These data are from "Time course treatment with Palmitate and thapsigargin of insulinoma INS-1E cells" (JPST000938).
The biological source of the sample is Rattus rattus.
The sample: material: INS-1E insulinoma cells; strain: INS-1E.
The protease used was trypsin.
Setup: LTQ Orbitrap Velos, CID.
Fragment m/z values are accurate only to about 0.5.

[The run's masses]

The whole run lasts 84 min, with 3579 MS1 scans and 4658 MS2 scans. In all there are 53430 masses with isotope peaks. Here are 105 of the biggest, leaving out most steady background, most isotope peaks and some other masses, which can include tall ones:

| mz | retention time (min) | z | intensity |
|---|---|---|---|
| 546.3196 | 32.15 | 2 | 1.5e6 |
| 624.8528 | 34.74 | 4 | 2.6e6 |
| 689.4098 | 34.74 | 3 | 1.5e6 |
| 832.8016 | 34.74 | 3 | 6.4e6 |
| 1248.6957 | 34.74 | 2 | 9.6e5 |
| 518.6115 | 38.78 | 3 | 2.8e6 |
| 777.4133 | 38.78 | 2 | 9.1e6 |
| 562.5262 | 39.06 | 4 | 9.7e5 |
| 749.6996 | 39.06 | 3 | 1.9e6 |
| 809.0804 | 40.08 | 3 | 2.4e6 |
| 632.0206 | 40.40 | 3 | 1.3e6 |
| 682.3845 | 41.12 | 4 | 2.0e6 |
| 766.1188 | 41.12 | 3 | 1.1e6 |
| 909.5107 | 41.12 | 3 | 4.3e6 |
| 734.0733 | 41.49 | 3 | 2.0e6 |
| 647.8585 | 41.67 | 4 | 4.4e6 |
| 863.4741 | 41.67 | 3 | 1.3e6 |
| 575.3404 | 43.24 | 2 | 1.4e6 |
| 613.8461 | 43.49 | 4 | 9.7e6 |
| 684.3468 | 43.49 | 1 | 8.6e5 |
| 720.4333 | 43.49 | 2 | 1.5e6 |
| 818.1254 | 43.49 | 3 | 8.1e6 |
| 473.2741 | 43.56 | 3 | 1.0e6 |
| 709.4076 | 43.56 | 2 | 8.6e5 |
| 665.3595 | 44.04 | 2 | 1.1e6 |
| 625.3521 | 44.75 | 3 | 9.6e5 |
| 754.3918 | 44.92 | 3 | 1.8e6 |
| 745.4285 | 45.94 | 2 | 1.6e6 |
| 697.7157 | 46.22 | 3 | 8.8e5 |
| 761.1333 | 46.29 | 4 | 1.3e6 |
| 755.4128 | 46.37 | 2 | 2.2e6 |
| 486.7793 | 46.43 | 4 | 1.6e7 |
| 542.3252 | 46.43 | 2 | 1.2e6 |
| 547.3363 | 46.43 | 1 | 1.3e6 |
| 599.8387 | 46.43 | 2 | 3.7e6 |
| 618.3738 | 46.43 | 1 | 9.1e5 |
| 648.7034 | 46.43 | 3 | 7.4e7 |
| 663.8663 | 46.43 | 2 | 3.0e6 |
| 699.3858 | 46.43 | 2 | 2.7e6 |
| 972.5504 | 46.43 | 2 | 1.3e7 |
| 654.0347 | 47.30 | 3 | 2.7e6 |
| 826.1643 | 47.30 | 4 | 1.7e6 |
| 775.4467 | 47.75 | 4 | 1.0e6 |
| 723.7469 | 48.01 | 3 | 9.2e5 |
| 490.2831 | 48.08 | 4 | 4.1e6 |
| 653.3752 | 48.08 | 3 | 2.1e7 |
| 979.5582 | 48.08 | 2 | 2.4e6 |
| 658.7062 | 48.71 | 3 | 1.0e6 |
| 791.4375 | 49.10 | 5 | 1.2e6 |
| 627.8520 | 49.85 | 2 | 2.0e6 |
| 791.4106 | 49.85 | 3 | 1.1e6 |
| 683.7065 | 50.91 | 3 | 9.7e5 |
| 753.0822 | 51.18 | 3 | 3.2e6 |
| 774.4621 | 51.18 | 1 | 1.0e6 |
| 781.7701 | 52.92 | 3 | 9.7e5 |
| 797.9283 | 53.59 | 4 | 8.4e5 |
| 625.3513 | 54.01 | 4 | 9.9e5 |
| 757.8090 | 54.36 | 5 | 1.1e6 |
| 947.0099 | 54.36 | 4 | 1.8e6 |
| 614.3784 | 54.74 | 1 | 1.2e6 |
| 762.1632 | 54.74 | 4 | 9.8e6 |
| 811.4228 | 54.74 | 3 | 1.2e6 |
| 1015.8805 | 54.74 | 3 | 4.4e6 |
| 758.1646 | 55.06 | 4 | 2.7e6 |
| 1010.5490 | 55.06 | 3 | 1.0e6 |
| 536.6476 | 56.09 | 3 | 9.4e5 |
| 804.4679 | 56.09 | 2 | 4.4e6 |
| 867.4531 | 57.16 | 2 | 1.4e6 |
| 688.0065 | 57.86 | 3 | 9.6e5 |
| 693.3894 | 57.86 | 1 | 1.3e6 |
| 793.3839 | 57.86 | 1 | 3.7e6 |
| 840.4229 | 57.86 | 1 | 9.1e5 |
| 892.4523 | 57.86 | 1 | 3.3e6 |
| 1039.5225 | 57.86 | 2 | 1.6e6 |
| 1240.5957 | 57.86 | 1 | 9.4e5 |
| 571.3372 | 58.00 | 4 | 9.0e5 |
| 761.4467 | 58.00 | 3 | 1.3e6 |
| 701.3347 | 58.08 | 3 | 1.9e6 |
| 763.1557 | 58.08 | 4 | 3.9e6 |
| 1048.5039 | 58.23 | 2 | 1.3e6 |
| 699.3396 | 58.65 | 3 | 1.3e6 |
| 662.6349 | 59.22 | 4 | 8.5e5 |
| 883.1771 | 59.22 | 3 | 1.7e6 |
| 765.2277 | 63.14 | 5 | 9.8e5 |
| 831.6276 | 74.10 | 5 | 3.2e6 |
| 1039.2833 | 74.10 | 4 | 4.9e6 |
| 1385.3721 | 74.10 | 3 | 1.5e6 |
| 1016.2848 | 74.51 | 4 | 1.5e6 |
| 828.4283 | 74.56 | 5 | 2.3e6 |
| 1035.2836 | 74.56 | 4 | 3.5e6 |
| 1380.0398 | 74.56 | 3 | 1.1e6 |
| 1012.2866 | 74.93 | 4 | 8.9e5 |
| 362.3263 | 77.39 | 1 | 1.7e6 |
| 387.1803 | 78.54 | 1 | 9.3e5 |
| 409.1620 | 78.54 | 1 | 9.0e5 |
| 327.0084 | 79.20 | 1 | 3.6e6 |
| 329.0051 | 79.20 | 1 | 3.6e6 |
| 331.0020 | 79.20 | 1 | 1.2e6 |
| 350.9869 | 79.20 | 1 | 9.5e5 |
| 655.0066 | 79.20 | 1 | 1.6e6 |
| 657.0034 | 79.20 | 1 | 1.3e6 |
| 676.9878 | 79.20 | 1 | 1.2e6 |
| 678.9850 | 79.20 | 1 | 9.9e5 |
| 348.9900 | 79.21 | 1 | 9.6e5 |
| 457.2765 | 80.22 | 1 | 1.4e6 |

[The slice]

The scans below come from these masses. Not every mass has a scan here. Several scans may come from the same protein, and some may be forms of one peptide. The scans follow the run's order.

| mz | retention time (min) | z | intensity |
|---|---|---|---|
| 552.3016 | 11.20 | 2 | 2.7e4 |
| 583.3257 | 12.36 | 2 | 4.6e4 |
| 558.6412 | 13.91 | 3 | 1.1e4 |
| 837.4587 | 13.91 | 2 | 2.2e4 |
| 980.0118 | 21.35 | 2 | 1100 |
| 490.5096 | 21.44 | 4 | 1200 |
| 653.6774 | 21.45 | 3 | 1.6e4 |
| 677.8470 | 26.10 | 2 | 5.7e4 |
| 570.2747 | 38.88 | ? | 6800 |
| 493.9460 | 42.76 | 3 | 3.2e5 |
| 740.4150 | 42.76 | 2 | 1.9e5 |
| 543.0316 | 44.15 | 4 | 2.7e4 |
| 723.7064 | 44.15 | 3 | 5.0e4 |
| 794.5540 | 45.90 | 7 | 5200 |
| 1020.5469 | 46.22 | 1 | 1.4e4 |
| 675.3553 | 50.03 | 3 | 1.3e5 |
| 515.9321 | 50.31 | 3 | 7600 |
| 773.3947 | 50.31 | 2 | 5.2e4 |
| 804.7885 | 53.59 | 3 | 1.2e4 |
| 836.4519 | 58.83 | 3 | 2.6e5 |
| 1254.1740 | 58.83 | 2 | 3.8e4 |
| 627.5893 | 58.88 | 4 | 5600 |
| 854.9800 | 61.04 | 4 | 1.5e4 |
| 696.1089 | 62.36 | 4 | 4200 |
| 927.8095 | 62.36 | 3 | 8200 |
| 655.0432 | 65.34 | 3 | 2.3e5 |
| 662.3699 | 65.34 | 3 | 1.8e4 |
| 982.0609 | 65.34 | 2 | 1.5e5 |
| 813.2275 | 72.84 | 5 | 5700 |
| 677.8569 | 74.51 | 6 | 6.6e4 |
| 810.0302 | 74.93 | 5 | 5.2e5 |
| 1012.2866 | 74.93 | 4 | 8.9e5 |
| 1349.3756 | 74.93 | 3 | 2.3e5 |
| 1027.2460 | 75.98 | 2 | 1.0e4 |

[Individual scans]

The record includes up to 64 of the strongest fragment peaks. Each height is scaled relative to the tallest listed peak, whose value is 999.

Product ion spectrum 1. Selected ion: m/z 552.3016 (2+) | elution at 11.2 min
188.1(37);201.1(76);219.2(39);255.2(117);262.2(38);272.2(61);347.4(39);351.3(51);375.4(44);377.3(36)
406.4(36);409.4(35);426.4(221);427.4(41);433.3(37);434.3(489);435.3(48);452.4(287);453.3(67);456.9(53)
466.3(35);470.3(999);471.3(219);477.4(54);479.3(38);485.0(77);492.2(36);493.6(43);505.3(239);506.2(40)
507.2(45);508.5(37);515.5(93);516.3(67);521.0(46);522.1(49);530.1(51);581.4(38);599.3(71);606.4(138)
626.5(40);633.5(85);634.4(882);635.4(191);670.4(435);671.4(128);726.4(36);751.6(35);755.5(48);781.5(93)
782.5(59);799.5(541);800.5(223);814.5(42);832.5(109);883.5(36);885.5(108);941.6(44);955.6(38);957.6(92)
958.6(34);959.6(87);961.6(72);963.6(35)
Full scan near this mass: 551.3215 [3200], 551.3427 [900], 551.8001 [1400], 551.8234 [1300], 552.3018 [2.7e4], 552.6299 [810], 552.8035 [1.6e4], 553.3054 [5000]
Identified fragments: y2 272.2, y4 470.3, y5 599.3, y6 670.4, b1 434.3, b2 505.3, b3 634.4, b5 832.5, y2-NH3 255.2, y4-H2O 452.4, y5-H2O 581.4, b5-H2O 814.5, a1 406.4, a2 477.4, a3 606.4, b1 13C 435.3, y4 13C 471.3, b2 13C 506.2, b3 13C 635.4, y6 13C 671.4
Suggested sequence: [iTRAQ8plex]-EAEPTPR
How sure: 65%
Protein: Ubiquitin carboxyl-terminal hydrolase 39 (Usp39, A6IAA2, Rattus norvegicus), if the peptide is right

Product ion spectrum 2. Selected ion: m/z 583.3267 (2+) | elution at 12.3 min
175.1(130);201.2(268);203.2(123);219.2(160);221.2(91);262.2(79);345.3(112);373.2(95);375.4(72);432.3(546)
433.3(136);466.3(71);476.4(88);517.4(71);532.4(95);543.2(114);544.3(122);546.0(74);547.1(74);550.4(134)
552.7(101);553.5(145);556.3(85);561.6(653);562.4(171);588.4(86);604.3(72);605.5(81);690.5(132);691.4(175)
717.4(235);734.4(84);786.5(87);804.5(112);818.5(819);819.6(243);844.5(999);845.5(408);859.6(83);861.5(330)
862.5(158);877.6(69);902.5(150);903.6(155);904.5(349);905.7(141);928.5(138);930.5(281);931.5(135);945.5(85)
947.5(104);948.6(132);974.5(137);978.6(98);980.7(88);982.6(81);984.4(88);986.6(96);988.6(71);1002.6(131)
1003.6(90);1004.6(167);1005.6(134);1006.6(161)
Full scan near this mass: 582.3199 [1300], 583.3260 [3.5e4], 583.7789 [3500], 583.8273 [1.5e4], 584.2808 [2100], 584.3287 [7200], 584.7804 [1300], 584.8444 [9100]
Identified fragments: -
Suggested sequence: unassigned

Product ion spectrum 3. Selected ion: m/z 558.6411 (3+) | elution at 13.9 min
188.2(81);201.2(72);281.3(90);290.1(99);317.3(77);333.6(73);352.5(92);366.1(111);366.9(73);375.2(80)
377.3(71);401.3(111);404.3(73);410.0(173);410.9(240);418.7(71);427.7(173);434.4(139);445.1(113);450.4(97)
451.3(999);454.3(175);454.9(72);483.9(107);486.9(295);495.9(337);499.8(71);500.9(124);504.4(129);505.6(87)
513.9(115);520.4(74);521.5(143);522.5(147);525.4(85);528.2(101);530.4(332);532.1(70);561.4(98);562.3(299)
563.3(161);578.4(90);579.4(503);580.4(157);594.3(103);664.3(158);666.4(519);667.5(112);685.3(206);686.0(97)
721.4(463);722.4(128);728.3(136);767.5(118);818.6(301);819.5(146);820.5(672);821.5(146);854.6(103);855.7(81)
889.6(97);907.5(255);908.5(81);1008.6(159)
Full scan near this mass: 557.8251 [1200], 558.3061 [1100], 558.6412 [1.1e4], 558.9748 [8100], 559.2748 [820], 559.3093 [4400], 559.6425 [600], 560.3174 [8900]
Identified fragments: y1 451.3, y2 579.4, y3 666.4, y4 767.5, y5 854.6, y5²⁺ 427.7, b1 434.4, b3 664.3, b4 721.4, b5 820.5, b5²⁺ 410.9, b6 907.5, b6²⁺ 454.3, b7 1008.6, y2-H2O 561.4, y5-H2O²⁺ 418.7, b7-H2O²⁺ 495.9, y2 13C 580.4, y3 13C 667.5, b4 13C 722.4, b5 13C 821.5, b6 13C 908.5
Suggested sequence: [iTRAQ8plex]-EETGVSTSQK[iTRAQ8plex]
How sure: 99%
Protein: Mitochondrial import inner membrane translocase subunit Tim21 (Timm21, Q5U2X7, Rattus norvegicus)

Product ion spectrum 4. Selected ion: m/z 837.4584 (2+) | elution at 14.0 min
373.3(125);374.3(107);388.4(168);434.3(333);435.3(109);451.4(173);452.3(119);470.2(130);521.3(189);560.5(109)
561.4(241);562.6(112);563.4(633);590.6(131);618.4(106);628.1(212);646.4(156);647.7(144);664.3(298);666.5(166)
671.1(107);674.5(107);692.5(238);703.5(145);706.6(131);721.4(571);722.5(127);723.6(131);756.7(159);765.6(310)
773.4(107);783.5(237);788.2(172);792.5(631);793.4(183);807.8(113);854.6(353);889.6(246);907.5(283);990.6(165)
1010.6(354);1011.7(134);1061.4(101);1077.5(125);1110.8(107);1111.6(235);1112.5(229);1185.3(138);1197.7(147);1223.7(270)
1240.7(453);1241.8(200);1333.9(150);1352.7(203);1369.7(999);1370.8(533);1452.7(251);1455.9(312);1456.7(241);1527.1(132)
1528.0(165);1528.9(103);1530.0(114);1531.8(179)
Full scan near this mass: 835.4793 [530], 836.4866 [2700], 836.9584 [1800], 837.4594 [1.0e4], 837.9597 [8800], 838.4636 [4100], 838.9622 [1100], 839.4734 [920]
Same neutral mass as scan 3, at another charge and at about the same time. Recurring here: that scan's b1, b3, b4, b6, y1, y3 and y5.
Identified fragments: y1 451.4, y3 666.5, y5 854.6, y7 1010.6, y8 1111.6, y9 1240.7, b1 434.3, b2 563.4, b3 664.3, b4 721.4, b6 907.5, b9 1223.7, y2-H2O 561.4, b3-H2O 646.4, b4-H2O 703.5, b7-H2O 990.6, b8-H2O 1077.5, a5 792.5, b1 13C 435.3, b4 13C 722.5, y7 13C 1011.7, y9 13C 1241.8
Suggested sequence: [iTRAQ8plex]-EETGVSTSQK[iTRAQ8plex]
How sure: 99%
Protein: Mitochondrial import inner membrane translocase subunit Tim21 (Timm21, Q5U2X7, Rattus norvegicus)

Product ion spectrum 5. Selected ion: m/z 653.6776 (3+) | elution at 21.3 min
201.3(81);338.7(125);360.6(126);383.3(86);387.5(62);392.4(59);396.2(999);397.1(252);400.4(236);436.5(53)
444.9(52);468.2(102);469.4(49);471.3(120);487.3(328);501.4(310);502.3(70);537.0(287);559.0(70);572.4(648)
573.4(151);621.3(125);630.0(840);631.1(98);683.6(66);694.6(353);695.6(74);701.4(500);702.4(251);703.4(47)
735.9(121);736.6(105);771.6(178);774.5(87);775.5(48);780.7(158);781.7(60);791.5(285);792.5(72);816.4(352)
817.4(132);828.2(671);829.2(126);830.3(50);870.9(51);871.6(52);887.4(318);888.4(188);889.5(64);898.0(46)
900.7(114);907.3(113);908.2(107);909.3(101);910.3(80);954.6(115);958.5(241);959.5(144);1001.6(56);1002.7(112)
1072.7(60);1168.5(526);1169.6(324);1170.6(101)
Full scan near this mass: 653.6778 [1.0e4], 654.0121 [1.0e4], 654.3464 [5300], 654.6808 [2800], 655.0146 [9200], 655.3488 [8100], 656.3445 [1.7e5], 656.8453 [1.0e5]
Identified fragments: y4 471.3, y5 572.4, y6 701.4, y7 816.4, y8 887.4, y9 958.5, y11 1168.5, b1 392.4, b3²⁺ 338.7, b4 791.5, b4²⁺ 396.2, b6 1001.6, b6²⁺ 501.4, b7 1072.7, b7²⁺ 537.0, b9²⁺ 630.0, b10²⁺ 694.6, b12²⁺ 780.7, y3-NH3 383.3, b4-NH3 774.5, b5-NH3 871.6, b11-H2O²⁺ 735.9, b12-H2O²⁺ 771.6, y3 or y7-NH3²⁺ 400.4, y5 13C 573.4, y6 13C 702.4, b4 13C 792.5, y7 13C 817.4, y9 13C 959.5, y11 13C 1169.6
Suggested sequence: [iTRAQ8plex]-SQRDPLAADETAPQR
How sure: 99%
Protein: Protein LTV1 homolog (Ltv1, Q68FR7, Rattus norvegicus)

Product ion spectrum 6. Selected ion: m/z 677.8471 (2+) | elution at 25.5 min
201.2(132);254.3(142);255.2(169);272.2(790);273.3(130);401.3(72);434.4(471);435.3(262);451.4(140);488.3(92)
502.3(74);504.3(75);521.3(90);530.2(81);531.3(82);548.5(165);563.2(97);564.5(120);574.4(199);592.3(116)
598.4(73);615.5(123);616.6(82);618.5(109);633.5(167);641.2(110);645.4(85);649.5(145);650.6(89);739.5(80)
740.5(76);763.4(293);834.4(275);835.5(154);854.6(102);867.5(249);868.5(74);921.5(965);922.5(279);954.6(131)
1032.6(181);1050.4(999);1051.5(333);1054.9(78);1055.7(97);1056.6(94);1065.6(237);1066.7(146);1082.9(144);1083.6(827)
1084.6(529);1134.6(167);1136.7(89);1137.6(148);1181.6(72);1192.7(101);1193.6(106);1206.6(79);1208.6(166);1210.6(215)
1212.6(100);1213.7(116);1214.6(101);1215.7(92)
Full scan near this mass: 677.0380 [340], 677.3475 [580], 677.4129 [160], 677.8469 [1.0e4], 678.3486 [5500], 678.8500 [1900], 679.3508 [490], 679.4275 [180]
Identified fragments: y2 272.2, y3 401.3, y4 488.3, y6 763.4, y7 834.4, y8 921.5, b1 434.4, b2 521.3, b3 592.3, b4 739.5, b5 867.5, b6 954.6, b7 1083.6, y2-NH3 255.2, y5-H2O 598.4, b2-NH3 504.3, b3-H2O 574.4, b7-H2O 1065.6, a3 564.5, y7 13C 835.5, b5 13C 868.5, y8 13C 922.5, b7-H2O 13C 1066.7, b7 13C 1084.6
Suggested sequence: [iTRAQ8plex]-ESAFQSEPR
How sure: 99%
Protein: E3 ubiquitin-protein ligase UBR4 (Ubr4, Q2TL32, Rattus norvegicus)

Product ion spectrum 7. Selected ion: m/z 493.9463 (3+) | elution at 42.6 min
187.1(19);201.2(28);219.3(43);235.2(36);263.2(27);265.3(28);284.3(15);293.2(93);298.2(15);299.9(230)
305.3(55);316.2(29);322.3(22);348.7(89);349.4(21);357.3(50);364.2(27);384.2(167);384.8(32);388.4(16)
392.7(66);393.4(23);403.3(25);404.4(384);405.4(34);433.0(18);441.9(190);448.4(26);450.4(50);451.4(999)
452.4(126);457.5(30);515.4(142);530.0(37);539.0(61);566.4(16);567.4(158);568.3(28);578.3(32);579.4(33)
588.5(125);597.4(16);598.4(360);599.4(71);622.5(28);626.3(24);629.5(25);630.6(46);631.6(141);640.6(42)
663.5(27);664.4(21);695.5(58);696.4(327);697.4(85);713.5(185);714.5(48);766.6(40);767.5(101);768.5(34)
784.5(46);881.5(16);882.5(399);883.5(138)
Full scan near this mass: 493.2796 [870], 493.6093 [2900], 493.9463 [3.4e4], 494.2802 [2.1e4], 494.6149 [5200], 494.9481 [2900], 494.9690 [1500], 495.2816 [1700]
Identified fragments: y1 451.4, y2 598.4, y2²⁺ 299.9, y3 713.5, y3²⁺ 357.3, y4 784.5, y6²⁺ 539.0, b1 404.4, b2 567.4, b3 696.4, b4 767.5, b5 882.5, b5²⁺ 441.9, b6²⁺ 515.4, y3-H2O 695.5, y4-H2O 766.6, b1 13C 405.4, y1 13C 452.4, b2 13C 568.3, y2 13C 599.4, b3 13C 697.4, y3 13C 714.5, b4 13C 768.5, b5 13C 883.5
Suggested sequence: [iTRAQ8plex]-VYEADFK[iTRAQ8plex]
How sure: 99%
Protein: Transcription factor A, mitochondrial (Tfam, Q91ZW1, Rattus norvegicus)

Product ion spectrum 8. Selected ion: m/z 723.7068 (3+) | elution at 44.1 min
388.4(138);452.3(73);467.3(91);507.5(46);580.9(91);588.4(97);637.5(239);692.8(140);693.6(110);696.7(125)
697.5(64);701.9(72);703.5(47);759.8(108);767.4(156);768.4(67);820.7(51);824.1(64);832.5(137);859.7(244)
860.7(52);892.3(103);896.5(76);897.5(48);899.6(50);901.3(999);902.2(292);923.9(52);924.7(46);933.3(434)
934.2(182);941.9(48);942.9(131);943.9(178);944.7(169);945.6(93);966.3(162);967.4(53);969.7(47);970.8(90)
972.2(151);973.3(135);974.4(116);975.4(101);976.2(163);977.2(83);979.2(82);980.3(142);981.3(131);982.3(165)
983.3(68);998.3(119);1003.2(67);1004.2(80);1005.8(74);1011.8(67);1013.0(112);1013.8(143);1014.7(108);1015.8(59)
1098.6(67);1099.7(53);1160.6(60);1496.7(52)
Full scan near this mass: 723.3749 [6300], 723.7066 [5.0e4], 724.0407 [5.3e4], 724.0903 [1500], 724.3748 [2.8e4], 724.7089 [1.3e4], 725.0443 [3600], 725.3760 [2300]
Identified fragments: y3 467.3, y4 899.6, y5 1013.8, y5²⁺ 507.5, y6 1160.6, y6²⁺ 580.9, y7²⁺ 637.5, y8²⁺ 701.9, y9²⁺ 759.8, y10²⁺ 824.1, y11²⁺ 859.7, b1 452.3, b4 767.4, b5 896.5, b10²⁺ 933.3, b11²⁺ 998.3, y8-H2O²⁺ 692.8, b4 13C 768.4, b5 13C 897.5, y5 13C 1014.7
Suggested sequence: [iTRAQ8plex]-M[Oxidation]AEDELFNK[iTRAQ8plex]YER
How sure: 99%
Protein: Nuclear pore complex protein Nup107 (Nup107, P52590, Rattus norvegicus)

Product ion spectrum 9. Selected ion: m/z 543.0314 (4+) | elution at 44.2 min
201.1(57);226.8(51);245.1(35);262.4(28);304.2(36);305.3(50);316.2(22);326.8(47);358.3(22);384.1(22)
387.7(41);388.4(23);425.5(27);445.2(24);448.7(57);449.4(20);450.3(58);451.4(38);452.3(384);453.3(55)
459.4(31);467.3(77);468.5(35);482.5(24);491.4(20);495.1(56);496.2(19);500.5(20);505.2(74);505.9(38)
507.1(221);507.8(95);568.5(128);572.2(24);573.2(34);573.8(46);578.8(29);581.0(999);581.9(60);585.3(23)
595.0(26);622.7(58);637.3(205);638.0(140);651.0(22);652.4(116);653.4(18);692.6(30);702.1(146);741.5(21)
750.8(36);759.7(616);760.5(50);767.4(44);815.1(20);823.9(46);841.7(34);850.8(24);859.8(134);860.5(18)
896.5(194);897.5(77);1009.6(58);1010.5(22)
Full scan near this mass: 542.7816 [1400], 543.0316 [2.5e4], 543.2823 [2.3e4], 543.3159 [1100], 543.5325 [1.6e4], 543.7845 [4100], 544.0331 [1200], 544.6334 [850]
The same neutral mass as scan 8, in a different charge state and at about the same time. Recurring here: that scan's b4, b5, y3, y6²⁺, y7²⁺, y8²⁺, y9²⁺ and y11²⁺.
Identified fragments: y2 304.2, y3 467.3, y6²⁺ 581.0, y7²⁺ 637.3, y8²⁺ 702.1, y9²⁺ 759.7, y11²⁺ 859.8, b1 452.3, b3 652.4, b4 767.4, b5 896.5, b6 1009.6, b1 13C 453.3, b3 13C 653.4, b5 13C 897.5, b6 13C 1010.5
Suggested sequence: [iTRAQ8plex]-M[Oxidation]AEDELFNK[iTRAQ8plex]YER
How sure: 99%
Protein: Nuclear pore complex protein Nup107 (Nup107, P52590, Rattus norvegicus)

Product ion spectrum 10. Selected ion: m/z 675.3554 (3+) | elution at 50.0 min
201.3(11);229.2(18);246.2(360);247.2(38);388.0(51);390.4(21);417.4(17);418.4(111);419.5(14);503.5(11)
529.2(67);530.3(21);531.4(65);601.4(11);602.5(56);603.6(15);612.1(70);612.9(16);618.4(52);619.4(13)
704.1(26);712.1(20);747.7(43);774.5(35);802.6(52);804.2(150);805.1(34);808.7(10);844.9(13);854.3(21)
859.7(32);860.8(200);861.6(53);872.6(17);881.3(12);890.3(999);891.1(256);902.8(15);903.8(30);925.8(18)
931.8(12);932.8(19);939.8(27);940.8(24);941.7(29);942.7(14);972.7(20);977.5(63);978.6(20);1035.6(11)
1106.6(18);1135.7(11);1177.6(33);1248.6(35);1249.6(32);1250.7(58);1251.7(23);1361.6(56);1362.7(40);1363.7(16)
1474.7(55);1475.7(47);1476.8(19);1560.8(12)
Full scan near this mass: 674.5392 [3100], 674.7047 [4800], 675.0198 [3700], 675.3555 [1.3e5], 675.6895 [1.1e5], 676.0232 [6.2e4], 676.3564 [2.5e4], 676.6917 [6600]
Identified fragments: y2 246.2, y5 618.4, y6 774.5, y6²⁺ 388.0, y10²⁺ 612.1, y12²⁺ 712.1, y13²⁺ 747.7, y14²⁺ 804.2, b1 418.4, b2 531.4, b3 602.5, b5 802.6, b6 859.7, b7 972.7, b8 1135.7, b9 1250.7, b10²⁺ 704.1, b13²⁺ 890.3, a1 390.4, b1 13C 419.5, b3 13C 603.6, y5 13C 619.4, b9 13C 1251.7
Suggested sequence: [iTRAQ8plex]-LLAAEGLYDRPC[Carbamidomethyl]DAR
How sure: 99%
Protein: C2 calcium-dependent domain containing 4C (C2cd4c, A0ABK0LDH7, Rattus norvegicus)

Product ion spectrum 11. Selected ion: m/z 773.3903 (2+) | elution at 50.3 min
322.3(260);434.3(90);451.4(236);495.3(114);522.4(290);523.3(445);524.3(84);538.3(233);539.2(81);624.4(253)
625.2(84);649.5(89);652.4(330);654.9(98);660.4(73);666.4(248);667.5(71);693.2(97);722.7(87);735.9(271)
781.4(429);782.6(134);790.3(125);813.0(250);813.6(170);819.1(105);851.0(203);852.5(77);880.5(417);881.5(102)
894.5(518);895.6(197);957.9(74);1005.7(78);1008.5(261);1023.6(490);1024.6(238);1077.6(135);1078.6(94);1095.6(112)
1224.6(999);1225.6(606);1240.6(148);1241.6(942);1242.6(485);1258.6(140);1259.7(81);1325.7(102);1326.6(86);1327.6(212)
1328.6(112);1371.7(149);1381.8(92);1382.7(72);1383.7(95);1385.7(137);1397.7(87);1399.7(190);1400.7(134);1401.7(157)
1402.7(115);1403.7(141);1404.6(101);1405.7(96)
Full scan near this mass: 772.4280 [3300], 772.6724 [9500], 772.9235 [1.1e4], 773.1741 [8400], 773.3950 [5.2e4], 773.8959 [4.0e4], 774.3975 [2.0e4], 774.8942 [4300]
Identified fragments: y3 451.4, y4 538.3, y5 666.4, y7 894.5, y8 1023.6, b1 523.3, b2 652.4, b3 781.4, b4 880.5, b5 1008.5, b6 1095.6, b7 1258.6, b8 1371.7, y3-NH3 434.3, y8-H2O 1005.7, b6-H2O 1077.6, b7-H2O 1240.6, b7-NH3 1241.6, a1 495.3, a2 624.4, a4 852.5, b1 13C 524.3, y4 13C 539.2, y5 13C 667.5, b3 13C 782.6, b4 13C 881.5, y7 13C 895.6, y8 13C 1024.6, b6-H2O 13C 1078.6, b7-NH3 13C 1242.6, b7 13C 1259.7
Suggested sequence: [iTRAQ8plex]-W[Dioxidation]EEVQSYIR
How sure: 90%
Protein: Kinectin 1 (Ktn1, A0A8I6A4W2, Rattus norvegicus)

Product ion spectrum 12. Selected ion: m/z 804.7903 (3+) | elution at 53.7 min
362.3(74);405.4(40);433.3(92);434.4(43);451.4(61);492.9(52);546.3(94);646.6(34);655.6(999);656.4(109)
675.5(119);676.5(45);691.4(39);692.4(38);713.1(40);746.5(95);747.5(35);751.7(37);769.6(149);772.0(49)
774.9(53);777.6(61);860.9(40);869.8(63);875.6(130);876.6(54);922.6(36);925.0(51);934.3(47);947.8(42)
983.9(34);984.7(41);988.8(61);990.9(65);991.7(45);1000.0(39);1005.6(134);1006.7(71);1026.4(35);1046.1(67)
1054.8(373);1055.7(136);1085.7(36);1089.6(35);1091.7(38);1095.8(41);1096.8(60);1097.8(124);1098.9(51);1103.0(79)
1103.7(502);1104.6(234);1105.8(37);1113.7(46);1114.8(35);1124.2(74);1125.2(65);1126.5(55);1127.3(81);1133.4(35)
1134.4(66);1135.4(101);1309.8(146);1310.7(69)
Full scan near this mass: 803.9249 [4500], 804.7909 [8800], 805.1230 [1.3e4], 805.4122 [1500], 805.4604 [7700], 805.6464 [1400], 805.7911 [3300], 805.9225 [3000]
Identified fragments: y1 451.4, y5 984.7, y5²⁺ 492.9, y6 1113.7, y8 1309.8, y8²⁺ 655.6, y9²⁺ 713.1, y10²⁺ 769.6, y12²⁺ 869.8, b1 362.3, b2 433.3, b3 546.3, b4 675.5, b5 746.5, b6 875.6, b8 1103.7, b8-H2O 1085.7, a2 405.4, b4 13C 676.5, b5 13C 747.5, b6 13C 876.6, b8 13C 1104.6, y6 13C 1114.8, y8 13C 1310.7
Suggested sequence: [iTRAQ8plex]-GAIEAELDPVEYTLRK[iTRAQ8plex]
How sure: 99%
Protein: Ribonuclease P protein subunit p20 (Pop7, D3ZQJ2, Rattus norvegicus)

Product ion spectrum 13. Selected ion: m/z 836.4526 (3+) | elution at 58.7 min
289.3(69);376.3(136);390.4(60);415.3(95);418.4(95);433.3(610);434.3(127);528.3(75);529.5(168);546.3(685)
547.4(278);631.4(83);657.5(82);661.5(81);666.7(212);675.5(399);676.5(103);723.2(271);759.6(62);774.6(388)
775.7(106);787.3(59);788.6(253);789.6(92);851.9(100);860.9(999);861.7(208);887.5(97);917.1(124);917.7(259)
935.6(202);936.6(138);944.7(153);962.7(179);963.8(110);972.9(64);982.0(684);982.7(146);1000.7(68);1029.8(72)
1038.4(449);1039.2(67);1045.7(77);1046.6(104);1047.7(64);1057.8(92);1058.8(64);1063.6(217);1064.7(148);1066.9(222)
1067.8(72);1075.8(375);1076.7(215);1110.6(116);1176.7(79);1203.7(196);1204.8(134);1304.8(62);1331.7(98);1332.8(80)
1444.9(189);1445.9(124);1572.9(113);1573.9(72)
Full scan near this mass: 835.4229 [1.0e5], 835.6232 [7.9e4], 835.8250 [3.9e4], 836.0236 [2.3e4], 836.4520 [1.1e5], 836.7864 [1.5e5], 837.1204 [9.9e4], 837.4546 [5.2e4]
Identified fragments: y2 289.3, y3 376.3, y4 433.3, y5 546.3, y6 675.5, y7 788.6, y8 935.6, y9 1063.6, y10 1176.7, y11 1304.8, b1 418.4, b3 661.5, b4 774.6, b6 962.7, b7 1075.8, b8 1203.7, b9 1331.7, b9²⁺ 666.7, b10 1444.9, b10²⁺ 723.2, b11 1572.9, b11²⁺ 787.3, b12²⁺ 860.9, b13²⁺ 917.1, b14²⁺ 982.0, b15²⁺ 1038.4, b16²⁺ 1066.9, b17²⁺ 1110.6, y4-H2O 415.3, y5-H2O 528.3, y9-NH3 1046.6, b6-H2O 944.7, a1 390.4, b2-H2O or y5-NH3 529.5, b9-H2O²⁺ or y6-H2O 657.5, b7-H2O or b16-H2O²⁺ 1057.8, y4 13C 434.3, y6 13C 676.5, b4 13C 775.7, y7 13C 789.6, y8 13C 936.6, b6 13C 963.8, y9-NH3 13C 1047.7, y9 13C 1064.7, b7 13C 1076.7, b8 13C 1204.8, b9 13C 1332.8, b10 13C 1445.9, b11 13C 1573.9
Suggested sequence: [iTRAQ8plex]-IENISTLQQLQM[Oxidation]LELGSNR
How sure: 99%
Protein: Protein phosphatase 1 regulatory subunit 7 (Ppp1r7, Q5HZV9, Rattus norvegicus)

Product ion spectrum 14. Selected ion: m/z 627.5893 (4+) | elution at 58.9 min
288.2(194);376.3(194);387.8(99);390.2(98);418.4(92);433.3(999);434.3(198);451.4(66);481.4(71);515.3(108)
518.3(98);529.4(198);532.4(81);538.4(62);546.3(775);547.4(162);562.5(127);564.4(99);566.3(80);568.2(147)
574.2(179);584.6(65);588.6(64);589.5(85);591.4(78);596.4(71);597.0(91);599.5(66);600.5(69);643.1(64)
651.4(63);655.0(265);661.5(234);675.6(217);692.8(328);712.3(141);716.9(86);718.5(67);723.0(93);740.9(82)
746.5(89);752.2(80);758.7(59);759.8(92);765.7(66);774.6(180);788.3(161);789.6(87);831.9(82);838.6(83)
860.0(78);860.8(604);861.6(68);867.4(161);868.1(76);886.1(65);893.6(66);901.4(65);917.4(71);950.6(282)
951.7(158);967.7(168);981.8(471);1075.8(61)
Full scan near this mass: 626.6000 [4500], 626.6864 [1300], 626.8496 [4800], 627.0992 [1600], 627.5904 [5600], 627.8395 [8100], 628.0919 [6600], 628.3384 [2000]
Same neutral mass as scan 13, at another charge and at about the same time. The peaks in common include that scan's b10²⁺, b12²⁺, b14²⁺, y3, y4, y5, y6 and y7.
Identified fragments: y3 376.3, y4 433.3, y5 546.3, y6 675.6, y7 788.3, y9²⁺ 532.4, y12²⁺ 716.9, y15²⁺ 867.4, b1 418.4, b3 661.5, b4 774.6, b7 1075.8, b10²⁺ 723.0, b12²⁺ 860.8, b14²⁺ 981.8, b2-H2O or y5-NH3 529.4, y4 13C 434.3
Suggested sequence: [iTRAQ8plex]-IENISTLQQLQM[Oxidation]LELGSNR
How sure: 99%
Protein: Protein phosphatase 1 regulatory subunit 7 (Ppp1r7, Q5HZV9, Rattus norvegicus)

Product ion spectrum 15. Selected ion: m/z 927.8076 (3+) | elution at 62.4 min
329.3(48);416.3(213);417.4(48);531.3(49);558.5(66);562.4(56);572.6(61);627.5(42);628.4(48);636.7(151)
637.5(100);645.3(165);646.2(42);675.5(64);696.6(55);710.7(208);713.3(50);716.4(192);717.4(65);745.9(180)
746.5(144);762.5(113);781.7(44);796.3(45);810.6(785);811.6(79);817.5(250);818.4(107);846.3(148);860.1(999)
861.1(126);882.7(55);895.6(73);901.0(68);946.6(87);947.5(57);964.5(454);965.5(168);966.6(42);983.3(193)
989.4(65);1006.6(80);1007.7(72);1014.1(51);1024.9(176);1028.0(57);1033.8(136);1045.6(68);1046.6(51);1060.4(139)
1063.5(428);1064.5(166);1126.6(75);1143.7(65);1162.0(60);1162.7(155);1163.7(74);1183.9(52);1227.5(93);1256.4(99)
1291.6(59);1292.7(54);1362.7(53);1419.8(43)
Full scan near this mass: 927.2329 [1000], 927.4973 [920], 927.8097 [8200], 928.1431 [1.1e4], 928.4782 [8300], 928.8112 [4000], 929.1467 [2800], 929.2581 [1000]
Identified fragments: y3 329.3, y4 416.3, y5 531.3, y6 645.3, y7 716.4, y8 817.5, y9 964.5, y10 1063.5, y11 1162.7, y12 1291.6, y13 1362.7, b3 562.4, b4 675.5, b5 762.5, b7 1006.6, b8 1143.7, b10 1419.8, b10²⁺ 710.7, b11²⁺ 745.9, b12²⁺ 810.6, b13²⁺ 860.1, b15²⁺ 983.3, b16²⁺ 1033.8, b19²⁺ 1183.9, b20²⁺ 1227.5, y6-NH3 628.4, b16-H2O²⁺ 1024.9, y4 13C 417.4, y6 13C 646.2, y7 13C 717.4, y8 13C 818.4, y9 13C 965.5, y10 13C 1064.5, y11 13C 1163.7, y12 13C 1292.7
Suggested sequence: [iTRAQ8plex]-SLGISPFHEFAEVVFTANDSGPR
How sure: 99%
Protein: Transthyretin (TTR, O46375, Bos taurus), a common contaminant

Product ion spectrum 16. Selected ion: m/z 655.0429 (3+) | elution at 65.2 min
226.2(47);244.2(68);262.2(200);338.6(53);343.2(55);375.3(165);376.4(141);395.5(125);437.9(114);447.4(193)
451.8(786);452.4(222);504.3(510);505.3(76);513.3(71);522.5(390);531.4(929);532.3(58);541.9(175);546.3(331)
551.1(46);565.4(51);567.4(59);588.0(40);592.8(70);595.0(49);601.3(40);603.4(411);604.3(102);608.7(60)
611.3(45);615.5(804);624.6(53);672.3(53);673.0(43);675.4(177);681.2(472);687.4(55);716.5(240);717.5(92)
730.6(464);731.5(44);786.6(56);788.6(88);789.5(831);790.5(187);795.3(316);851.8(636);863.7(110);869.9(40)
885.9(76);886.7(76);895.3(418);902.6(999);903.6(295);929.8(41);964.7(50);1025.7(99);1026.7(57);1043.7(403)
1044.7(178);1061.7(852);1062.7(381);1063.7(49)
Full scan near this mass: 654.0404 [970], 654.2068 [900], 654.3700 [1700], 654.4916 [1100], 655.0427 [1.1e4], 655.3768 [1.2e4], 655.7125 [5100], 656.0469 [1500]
Identified fragments: y2 262.2, y3 375.3, y4 504.3, y5 603.4, y6 716.5, y7 863.7, y8 964.7, y9 1061.7, y9²⁺ 531.4, y10²⁺ 588.0, b2 447.4, b3 546.3, b4 675.4, b5 789.5, b5²⁺ 395.5, b6 902.6, b9²⁺ 624.6, b10²⁺ 681.2, b11²⁺ 730.6, b12²⁺ 795.3, b13²⁺ 851.8, b14²⁺ 895.3, y2-H2O 244.2, b8-H2O²⁺ 541.9, b9-H2O²⁺ 615.5, y4 13C 505.3, y5 13C 604.3, y6 13C 717.5, b5 13C 790.5, b6 13C 903.6, y9 13C 1062.7
Suggested sequence: [iTRAQ8plex]-AAVENLPTFLVELSR
How sure: 99%
Protein: Importin subunit beta-1 (Kpnb1, P52296, Rattus norvegicus)

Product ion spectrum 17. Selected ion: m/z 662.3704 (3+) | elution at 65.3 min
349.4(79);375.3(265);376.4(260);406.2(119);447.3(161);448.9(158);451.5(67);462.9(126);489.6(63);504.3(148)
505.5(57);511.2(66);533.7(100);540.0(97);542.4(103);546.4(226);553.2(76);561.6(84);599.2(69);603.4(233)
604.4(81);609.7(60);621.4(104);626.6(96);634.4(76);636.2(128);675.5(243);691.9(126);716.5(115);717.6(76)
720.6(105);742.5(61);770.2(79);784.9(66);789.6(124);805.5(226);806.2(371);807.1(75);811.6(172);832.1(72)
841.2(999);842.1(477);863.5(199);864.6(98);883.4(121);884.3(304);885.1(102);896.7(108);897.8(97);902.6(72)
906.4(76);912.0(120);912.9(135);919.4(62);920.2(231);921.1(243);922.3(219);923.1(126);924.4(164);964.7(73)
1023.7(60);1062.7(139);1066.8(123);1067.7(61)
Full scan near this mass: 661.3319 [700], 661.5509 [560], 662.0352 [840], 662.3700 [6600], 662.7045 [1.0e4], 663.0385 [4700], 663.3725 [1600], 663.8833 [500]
Identified fragments: -
Suggested sequence: unassigned

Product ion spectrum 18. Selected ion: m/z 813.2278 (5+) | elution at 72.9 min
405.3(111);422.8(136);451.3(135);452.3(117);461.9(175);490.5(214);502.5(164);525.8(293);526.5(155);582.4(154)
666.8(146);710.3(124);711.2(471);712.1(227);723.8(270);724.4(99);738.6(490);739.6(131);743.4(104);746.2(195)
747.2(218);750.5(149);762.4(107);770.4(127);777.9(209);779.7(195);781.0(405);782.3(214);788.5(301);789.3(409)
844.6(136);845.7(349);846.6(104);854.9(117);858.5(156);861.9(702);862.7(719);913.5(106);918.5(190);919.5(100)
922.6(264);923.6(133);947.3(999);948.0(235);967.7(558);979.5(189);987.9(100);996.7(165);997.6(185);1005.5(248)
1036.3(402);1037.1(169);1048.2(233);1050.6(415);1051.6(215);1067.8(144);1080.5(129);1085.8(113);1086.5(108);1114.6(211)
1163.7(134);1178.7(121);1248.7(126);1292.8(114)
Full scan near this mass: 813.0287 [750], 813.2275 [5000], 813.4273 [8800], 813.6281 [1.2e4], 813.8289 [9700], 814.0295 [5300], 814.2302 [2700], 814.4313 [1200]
Identified fragments: -
Suggested sequence: unassigned

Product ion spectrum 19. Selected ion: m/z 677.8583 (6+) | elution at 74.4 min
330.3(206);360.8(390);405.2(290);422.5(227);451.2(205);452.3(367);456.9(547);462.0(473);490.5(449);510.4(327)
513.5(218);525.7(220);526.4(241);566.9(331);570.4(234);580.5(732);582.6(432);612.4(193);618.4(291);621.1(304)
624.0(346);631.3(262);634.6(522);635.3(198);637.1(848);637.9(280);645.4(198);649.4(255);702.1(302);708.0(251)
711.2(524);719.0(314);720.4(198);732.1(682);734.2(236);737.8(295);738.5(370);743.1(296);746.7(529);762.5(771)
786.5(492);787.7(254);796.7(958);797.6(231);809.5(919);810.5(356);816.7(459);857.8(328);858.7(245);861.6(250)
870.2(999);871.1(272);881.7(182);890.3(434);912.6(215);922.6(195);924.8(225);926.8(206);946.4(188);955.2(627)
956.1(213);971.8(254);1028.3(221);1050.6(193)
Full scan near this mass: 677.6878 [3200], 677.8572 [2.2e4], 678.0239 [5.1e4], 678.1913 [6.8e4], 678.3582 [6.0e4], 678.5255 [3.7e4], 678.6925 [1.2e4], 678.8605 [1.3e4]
Identified fragments: y1 451.2, y11²⁺ 796.7, y12²⁺ 870.2, y13²⁺ 926.8, y14²⁺ 955.2, y16³⁺ 708.0, y17³⁺ 762.5, y21³⁺ 881.7, y22³⁺ 924.8, b1 452.3, b2 580.5, b4 738.5, b5 809.5, b6 922.6, b8 1050.6, b16²⁺ 971.8, b17²⁺ 1028.3, b3-H2O 649.4, b4-H2O 720.4, b5 13C 810.5
Suggested sequence: [iTRAQ8plex]-FQSAAIGALQEASEAYLVGLFEDTNLC[Carbamidomethyl]AIH[Oxidation]AK[iTRAQ8plex]
How sure: 65%
Protein: Histone H3.3 (H3-3b, P84245, Rattus norvegicus), if the peptide is right

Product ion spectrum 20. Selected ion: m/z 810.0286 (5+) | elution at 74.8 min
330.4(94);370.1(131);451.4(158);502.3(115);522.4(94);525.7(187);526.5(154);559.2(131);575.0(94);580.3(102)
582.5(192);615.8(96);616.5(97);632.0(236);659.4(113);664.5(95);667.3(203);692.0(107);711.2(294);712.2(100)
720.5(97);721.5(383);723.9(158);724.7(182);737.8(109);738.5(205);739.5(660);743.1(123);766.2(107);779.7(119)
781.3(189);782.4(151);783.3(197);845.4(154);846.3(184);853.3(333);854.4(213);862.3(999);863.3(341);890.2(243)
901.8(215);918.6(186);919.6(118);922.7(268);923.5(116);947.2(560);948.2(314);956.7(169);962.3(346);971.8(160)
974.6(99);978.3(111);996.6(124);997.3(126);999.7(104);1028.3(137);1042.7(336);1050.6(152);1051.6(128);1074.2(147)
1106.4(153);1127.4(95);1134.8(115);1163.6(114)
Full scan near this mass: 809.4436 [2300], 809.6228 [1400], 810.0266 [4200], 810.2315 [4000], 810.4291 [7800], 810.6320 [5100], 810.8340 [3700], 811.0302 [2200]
Identified fragments: y1 451.4, y2 522.4, y3 659.4, y3²⁺ 330.4, y12²⁺ 862.3, y14²⁺ 947.2, y17²⁺ 1134.8, b2 580.3, b3 667.3, b4 738.5, b6 922.7, b8 1050.6, b9 1163.6, b16²⁺ 971.8, b17²⁺ 1028.3, b19²⁺ 1106.4, b4-H2O 720.5, b4-NH3 721.5, y23³⁺ or b16-H2O²⁺ 962.3, b8 13C 1051.6
Suggested sequence: [iTRAQ8plex]-FQSAAIGALQEASEAYLVGLFEDTNLC[Carbamidomethyl]AIHAK[iTRAQ8plex]
How sure: 99%
Protein: Histone H3.3 (H3-3b, P84245, Rattus norvegicus)

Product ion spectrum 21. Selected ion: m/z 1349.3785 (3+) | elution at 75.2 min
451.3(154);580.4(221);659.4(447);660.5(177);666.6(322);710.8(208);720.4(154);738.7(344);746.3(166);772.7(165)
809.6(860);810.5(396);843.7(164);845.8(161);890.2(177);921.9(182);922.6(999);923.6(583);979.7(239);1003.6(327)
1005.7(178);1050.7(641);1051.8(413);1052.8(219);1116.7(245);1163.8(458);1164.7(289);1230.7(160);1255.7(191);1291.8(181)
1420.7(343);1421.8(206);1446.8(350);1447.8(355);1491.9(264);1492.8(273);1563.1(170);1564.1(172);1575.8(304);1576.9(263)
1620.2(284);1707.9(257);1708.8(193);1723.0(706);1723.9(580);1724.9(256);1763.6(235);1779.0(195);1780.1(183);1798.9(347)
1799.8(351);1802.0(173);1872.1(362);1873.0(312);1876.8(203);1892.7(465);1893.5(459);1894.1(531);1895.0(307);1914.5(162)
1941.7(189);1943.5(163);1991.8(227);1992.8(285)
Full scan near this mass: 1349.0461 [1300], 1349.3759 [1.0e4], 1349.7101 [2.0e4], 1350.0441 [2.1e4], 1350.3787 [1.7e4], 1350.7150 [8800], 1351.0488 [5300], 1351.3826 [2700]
Same neutral mass as scan 20, in a different charge state and at about the same time. Recurring here: scan 20's b2, b4, b6, b8, b9, y1 and y3.
Identified fragments: y1 451.3, y3 659.4, y4 772.7, y5 843.7, y6 1003.6, y7 1116.7, y8 1230.7, y9²⁺ 666.6, y10 1446.8, y11 1575.8, y12 1723.0, y26²⁺ 1563.1, b2 580.4, b4 738.7, b5 809.6, b6 922.6, b7 979.7, b8 1050.7, b9 1163.8, b10 1291.8, b11 1420.7, b12 1491.9, b14 1707.9, b15 1779.0, b15²⁺ 890.2, b4-H2O 720.4, y3 13C 660.5, b5 13C 810.5, b6 13C 923.6, b8 13C 1051.8, b9 13C 1164.7, b11 13C 1421.8, y10 13C 1447.8, b12 13C 1492.8, y11 13C 1576.9, b14 13C 1708.8, y12 13C 1723.9, b15 13C 1780.1
Suggested sequence: [iTRAQ8plex]-FQSAAIGALQEASEAYLVGLFEDTNLC[Carbamidomethyl]AIHAK[iTRAQ8plex]
How sure: 99%
Protein: Histone H3.3 (H3-3b, P84245, Rattus norvegicus)

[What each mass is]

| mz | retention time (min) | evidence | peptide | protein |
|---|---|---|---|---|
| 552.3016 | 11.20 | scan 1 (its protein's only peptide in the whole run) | [iTRAQ8plex]-EAEPTPR (uncertain) | Usp39, if the peptide is right (rests on one peptide) |
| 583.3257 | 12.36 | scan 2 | unassigned | - |
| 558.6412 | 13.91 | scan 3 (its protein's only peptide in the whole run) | [iTRAQ8plex]-EETGVSTSQK[iTRAQ8plex] | Timm21 (rests on one peptide) |
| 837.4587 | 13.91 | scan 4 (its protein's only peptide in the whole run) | [iTRAQ8plex]-EETGVSTSQK[iTRAQ8plex] | Timm21 (rests on one peptide) |
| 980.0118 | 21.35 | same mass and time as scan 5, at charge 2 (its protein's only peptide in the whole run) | [iTRAQ8plex]-SQRDPLAADETAPQR | Ltv1 (rests on one peptide) |
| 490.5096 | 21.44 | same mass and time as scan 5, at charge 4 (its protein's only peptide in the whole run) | [iTRAQ8plex]-SQRDPLAADETAPQR | Ltv1 (rests on one peptide) |
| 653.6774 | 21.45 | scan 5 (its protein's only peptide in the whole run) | [iTRAQ8plex]-SQRDPLAADETAPQR | Ltv1 (rests on one peptide) |
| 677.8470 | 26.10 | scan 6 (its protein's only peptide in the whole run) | [iTRAQ8plex]-ESAFQSEPR | Ubr4 (rests on one peptide) |
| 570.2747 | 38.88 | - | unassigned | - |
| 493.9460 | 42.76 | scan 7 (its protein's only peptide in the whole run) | [iTRAQ8plex]-VYEADFK[iTRAQ8plex] | Tfam (rests on one peptide) |
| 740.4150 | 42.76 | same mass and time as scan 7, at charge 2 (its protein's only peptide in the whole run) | [iTRAQ8plex]-VYEADFK[iTRAQ8plex] | Tfam (rests on one peptide) |
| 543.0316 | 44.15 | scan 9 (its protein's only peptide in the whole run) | [iTRAQ8plex]-M[Oxidation]AEDELFNK[iTRAQ8plex]YER | Nup107 (rests on one peptide) |
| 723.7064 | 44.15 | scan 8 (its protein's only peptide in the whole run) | [iTRAQ8plex]-M[Oxidation]AEDELFNK[iTRAQ8plex]YER | Nup107 (rests on one peptide) |
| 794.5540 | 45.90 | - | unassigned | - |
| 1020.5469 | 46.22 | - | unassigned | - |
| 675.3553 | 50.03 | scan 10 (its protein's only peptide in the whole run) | [iTRAQ8plex]-LLAAEGLYDRPC[Carbamidomethyl]DAR | C2cd4c (rests on one peptide) |
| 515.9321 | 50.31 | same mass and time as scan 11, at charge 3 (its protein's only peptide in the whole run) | [iTRAQ8plex]-W[Dioxidation]EEVQSYIR | Ktn1 (rests on one peptide) |
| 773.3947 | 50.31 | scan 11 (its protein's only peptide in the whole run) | [iTRAQ8plex]-W[Dioxidation]EEVQSYIR | Ktn1 (rests on one peptide) |
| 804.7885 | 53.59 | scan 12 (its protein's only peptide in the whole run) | [iTRAQ8plex]-GAIEAELDPVEYTLRK[iTRAQ8plex] | Pop7 (rests on one peptide) |
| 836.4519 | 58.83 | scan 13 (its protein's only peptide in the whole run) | [iTRAQ8plex]-IENISTLQQLQM[Oxidation]LELGSNR | Ppp1r7 (rests on one peptide) |
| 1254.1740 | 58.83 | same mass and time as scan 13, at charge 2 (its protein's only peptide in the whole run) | [iTRAQ8plex]-IENISTLQQLQM[Oxidation]LELGSNR | Ppp1r7 (rests on one peptide) |
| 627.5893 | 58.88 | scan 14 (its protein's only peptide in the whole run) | [iTRAQ8plex]-IENISTLQQLQM[Oxidation]LELGSNR | Ppp1r7 (rests on one peptide) |
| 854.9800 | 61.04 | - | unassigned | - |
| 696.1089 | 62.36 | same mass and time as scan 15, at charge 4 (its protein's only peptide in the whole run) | [iTRAQ8plex]-SLGISPFHEFAEVVFTANDSGPR | TTR of Bos taurus, a contaminant (rests on one peptide) |
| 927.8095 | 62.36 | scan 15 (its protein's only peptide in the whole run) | [iTRAQ8plex]-SLGISPFHEFAEVVFTANDSGPR | TTR of Bos taurus, a contaminant (rests on one peptide) |
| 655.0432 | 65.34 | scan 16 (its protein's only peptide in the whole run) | [iTRAQ8plex]-AAVENLPTFLVELSR | Kpnb1 (rests on one peptide) |
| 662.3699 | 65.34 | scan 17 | unassigned | - |
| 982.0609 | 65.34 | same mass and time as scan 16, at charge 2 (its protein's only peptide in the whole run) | [iTRAQ8plex]-AAVENLPTFLVELSR | Kpnb1 (rests on one peptide) |
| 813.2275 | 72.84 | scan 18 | unassigned | - |
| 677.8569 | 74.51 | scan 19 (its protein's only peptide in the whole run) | [iTRAQ8plex]-FQSAAIGALQEASEAYLVGLFEDTNLC[Carbamidomethyl]AIH[Oxidation]AK[iTRAQ8plex] (uncertain) | H3-3b, if the peptide is right (rests on one peptide) |
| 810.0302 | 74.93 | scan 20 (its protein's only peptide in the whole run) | [iTRAQ8plex]-FQSAAIGALQEASEAYLVGLFEDTNLC[Carbamidomethyl]AIHAK[iTRAQ8plex] | H3-3b (rests on one peptide) |
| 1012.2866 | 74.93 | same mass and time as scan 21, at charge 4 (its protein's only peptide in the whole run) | [iTRAQ8plex]-FQSAAIGALQEASEAYLVGLFEDTNLC[Carbamidomethyl]AIHAK[iTRAQ8plex] | H3-3b (rests on one peptide) |
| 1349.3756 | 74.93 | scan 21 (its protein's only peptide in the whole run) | [iTRAQ8plex]-FQSAAIGALQEASEAYLVGLFEDTNLC[Carbamidomethyl]AIHAK[iTRAQ8plex] | H3-3b (rests on one peptide) |
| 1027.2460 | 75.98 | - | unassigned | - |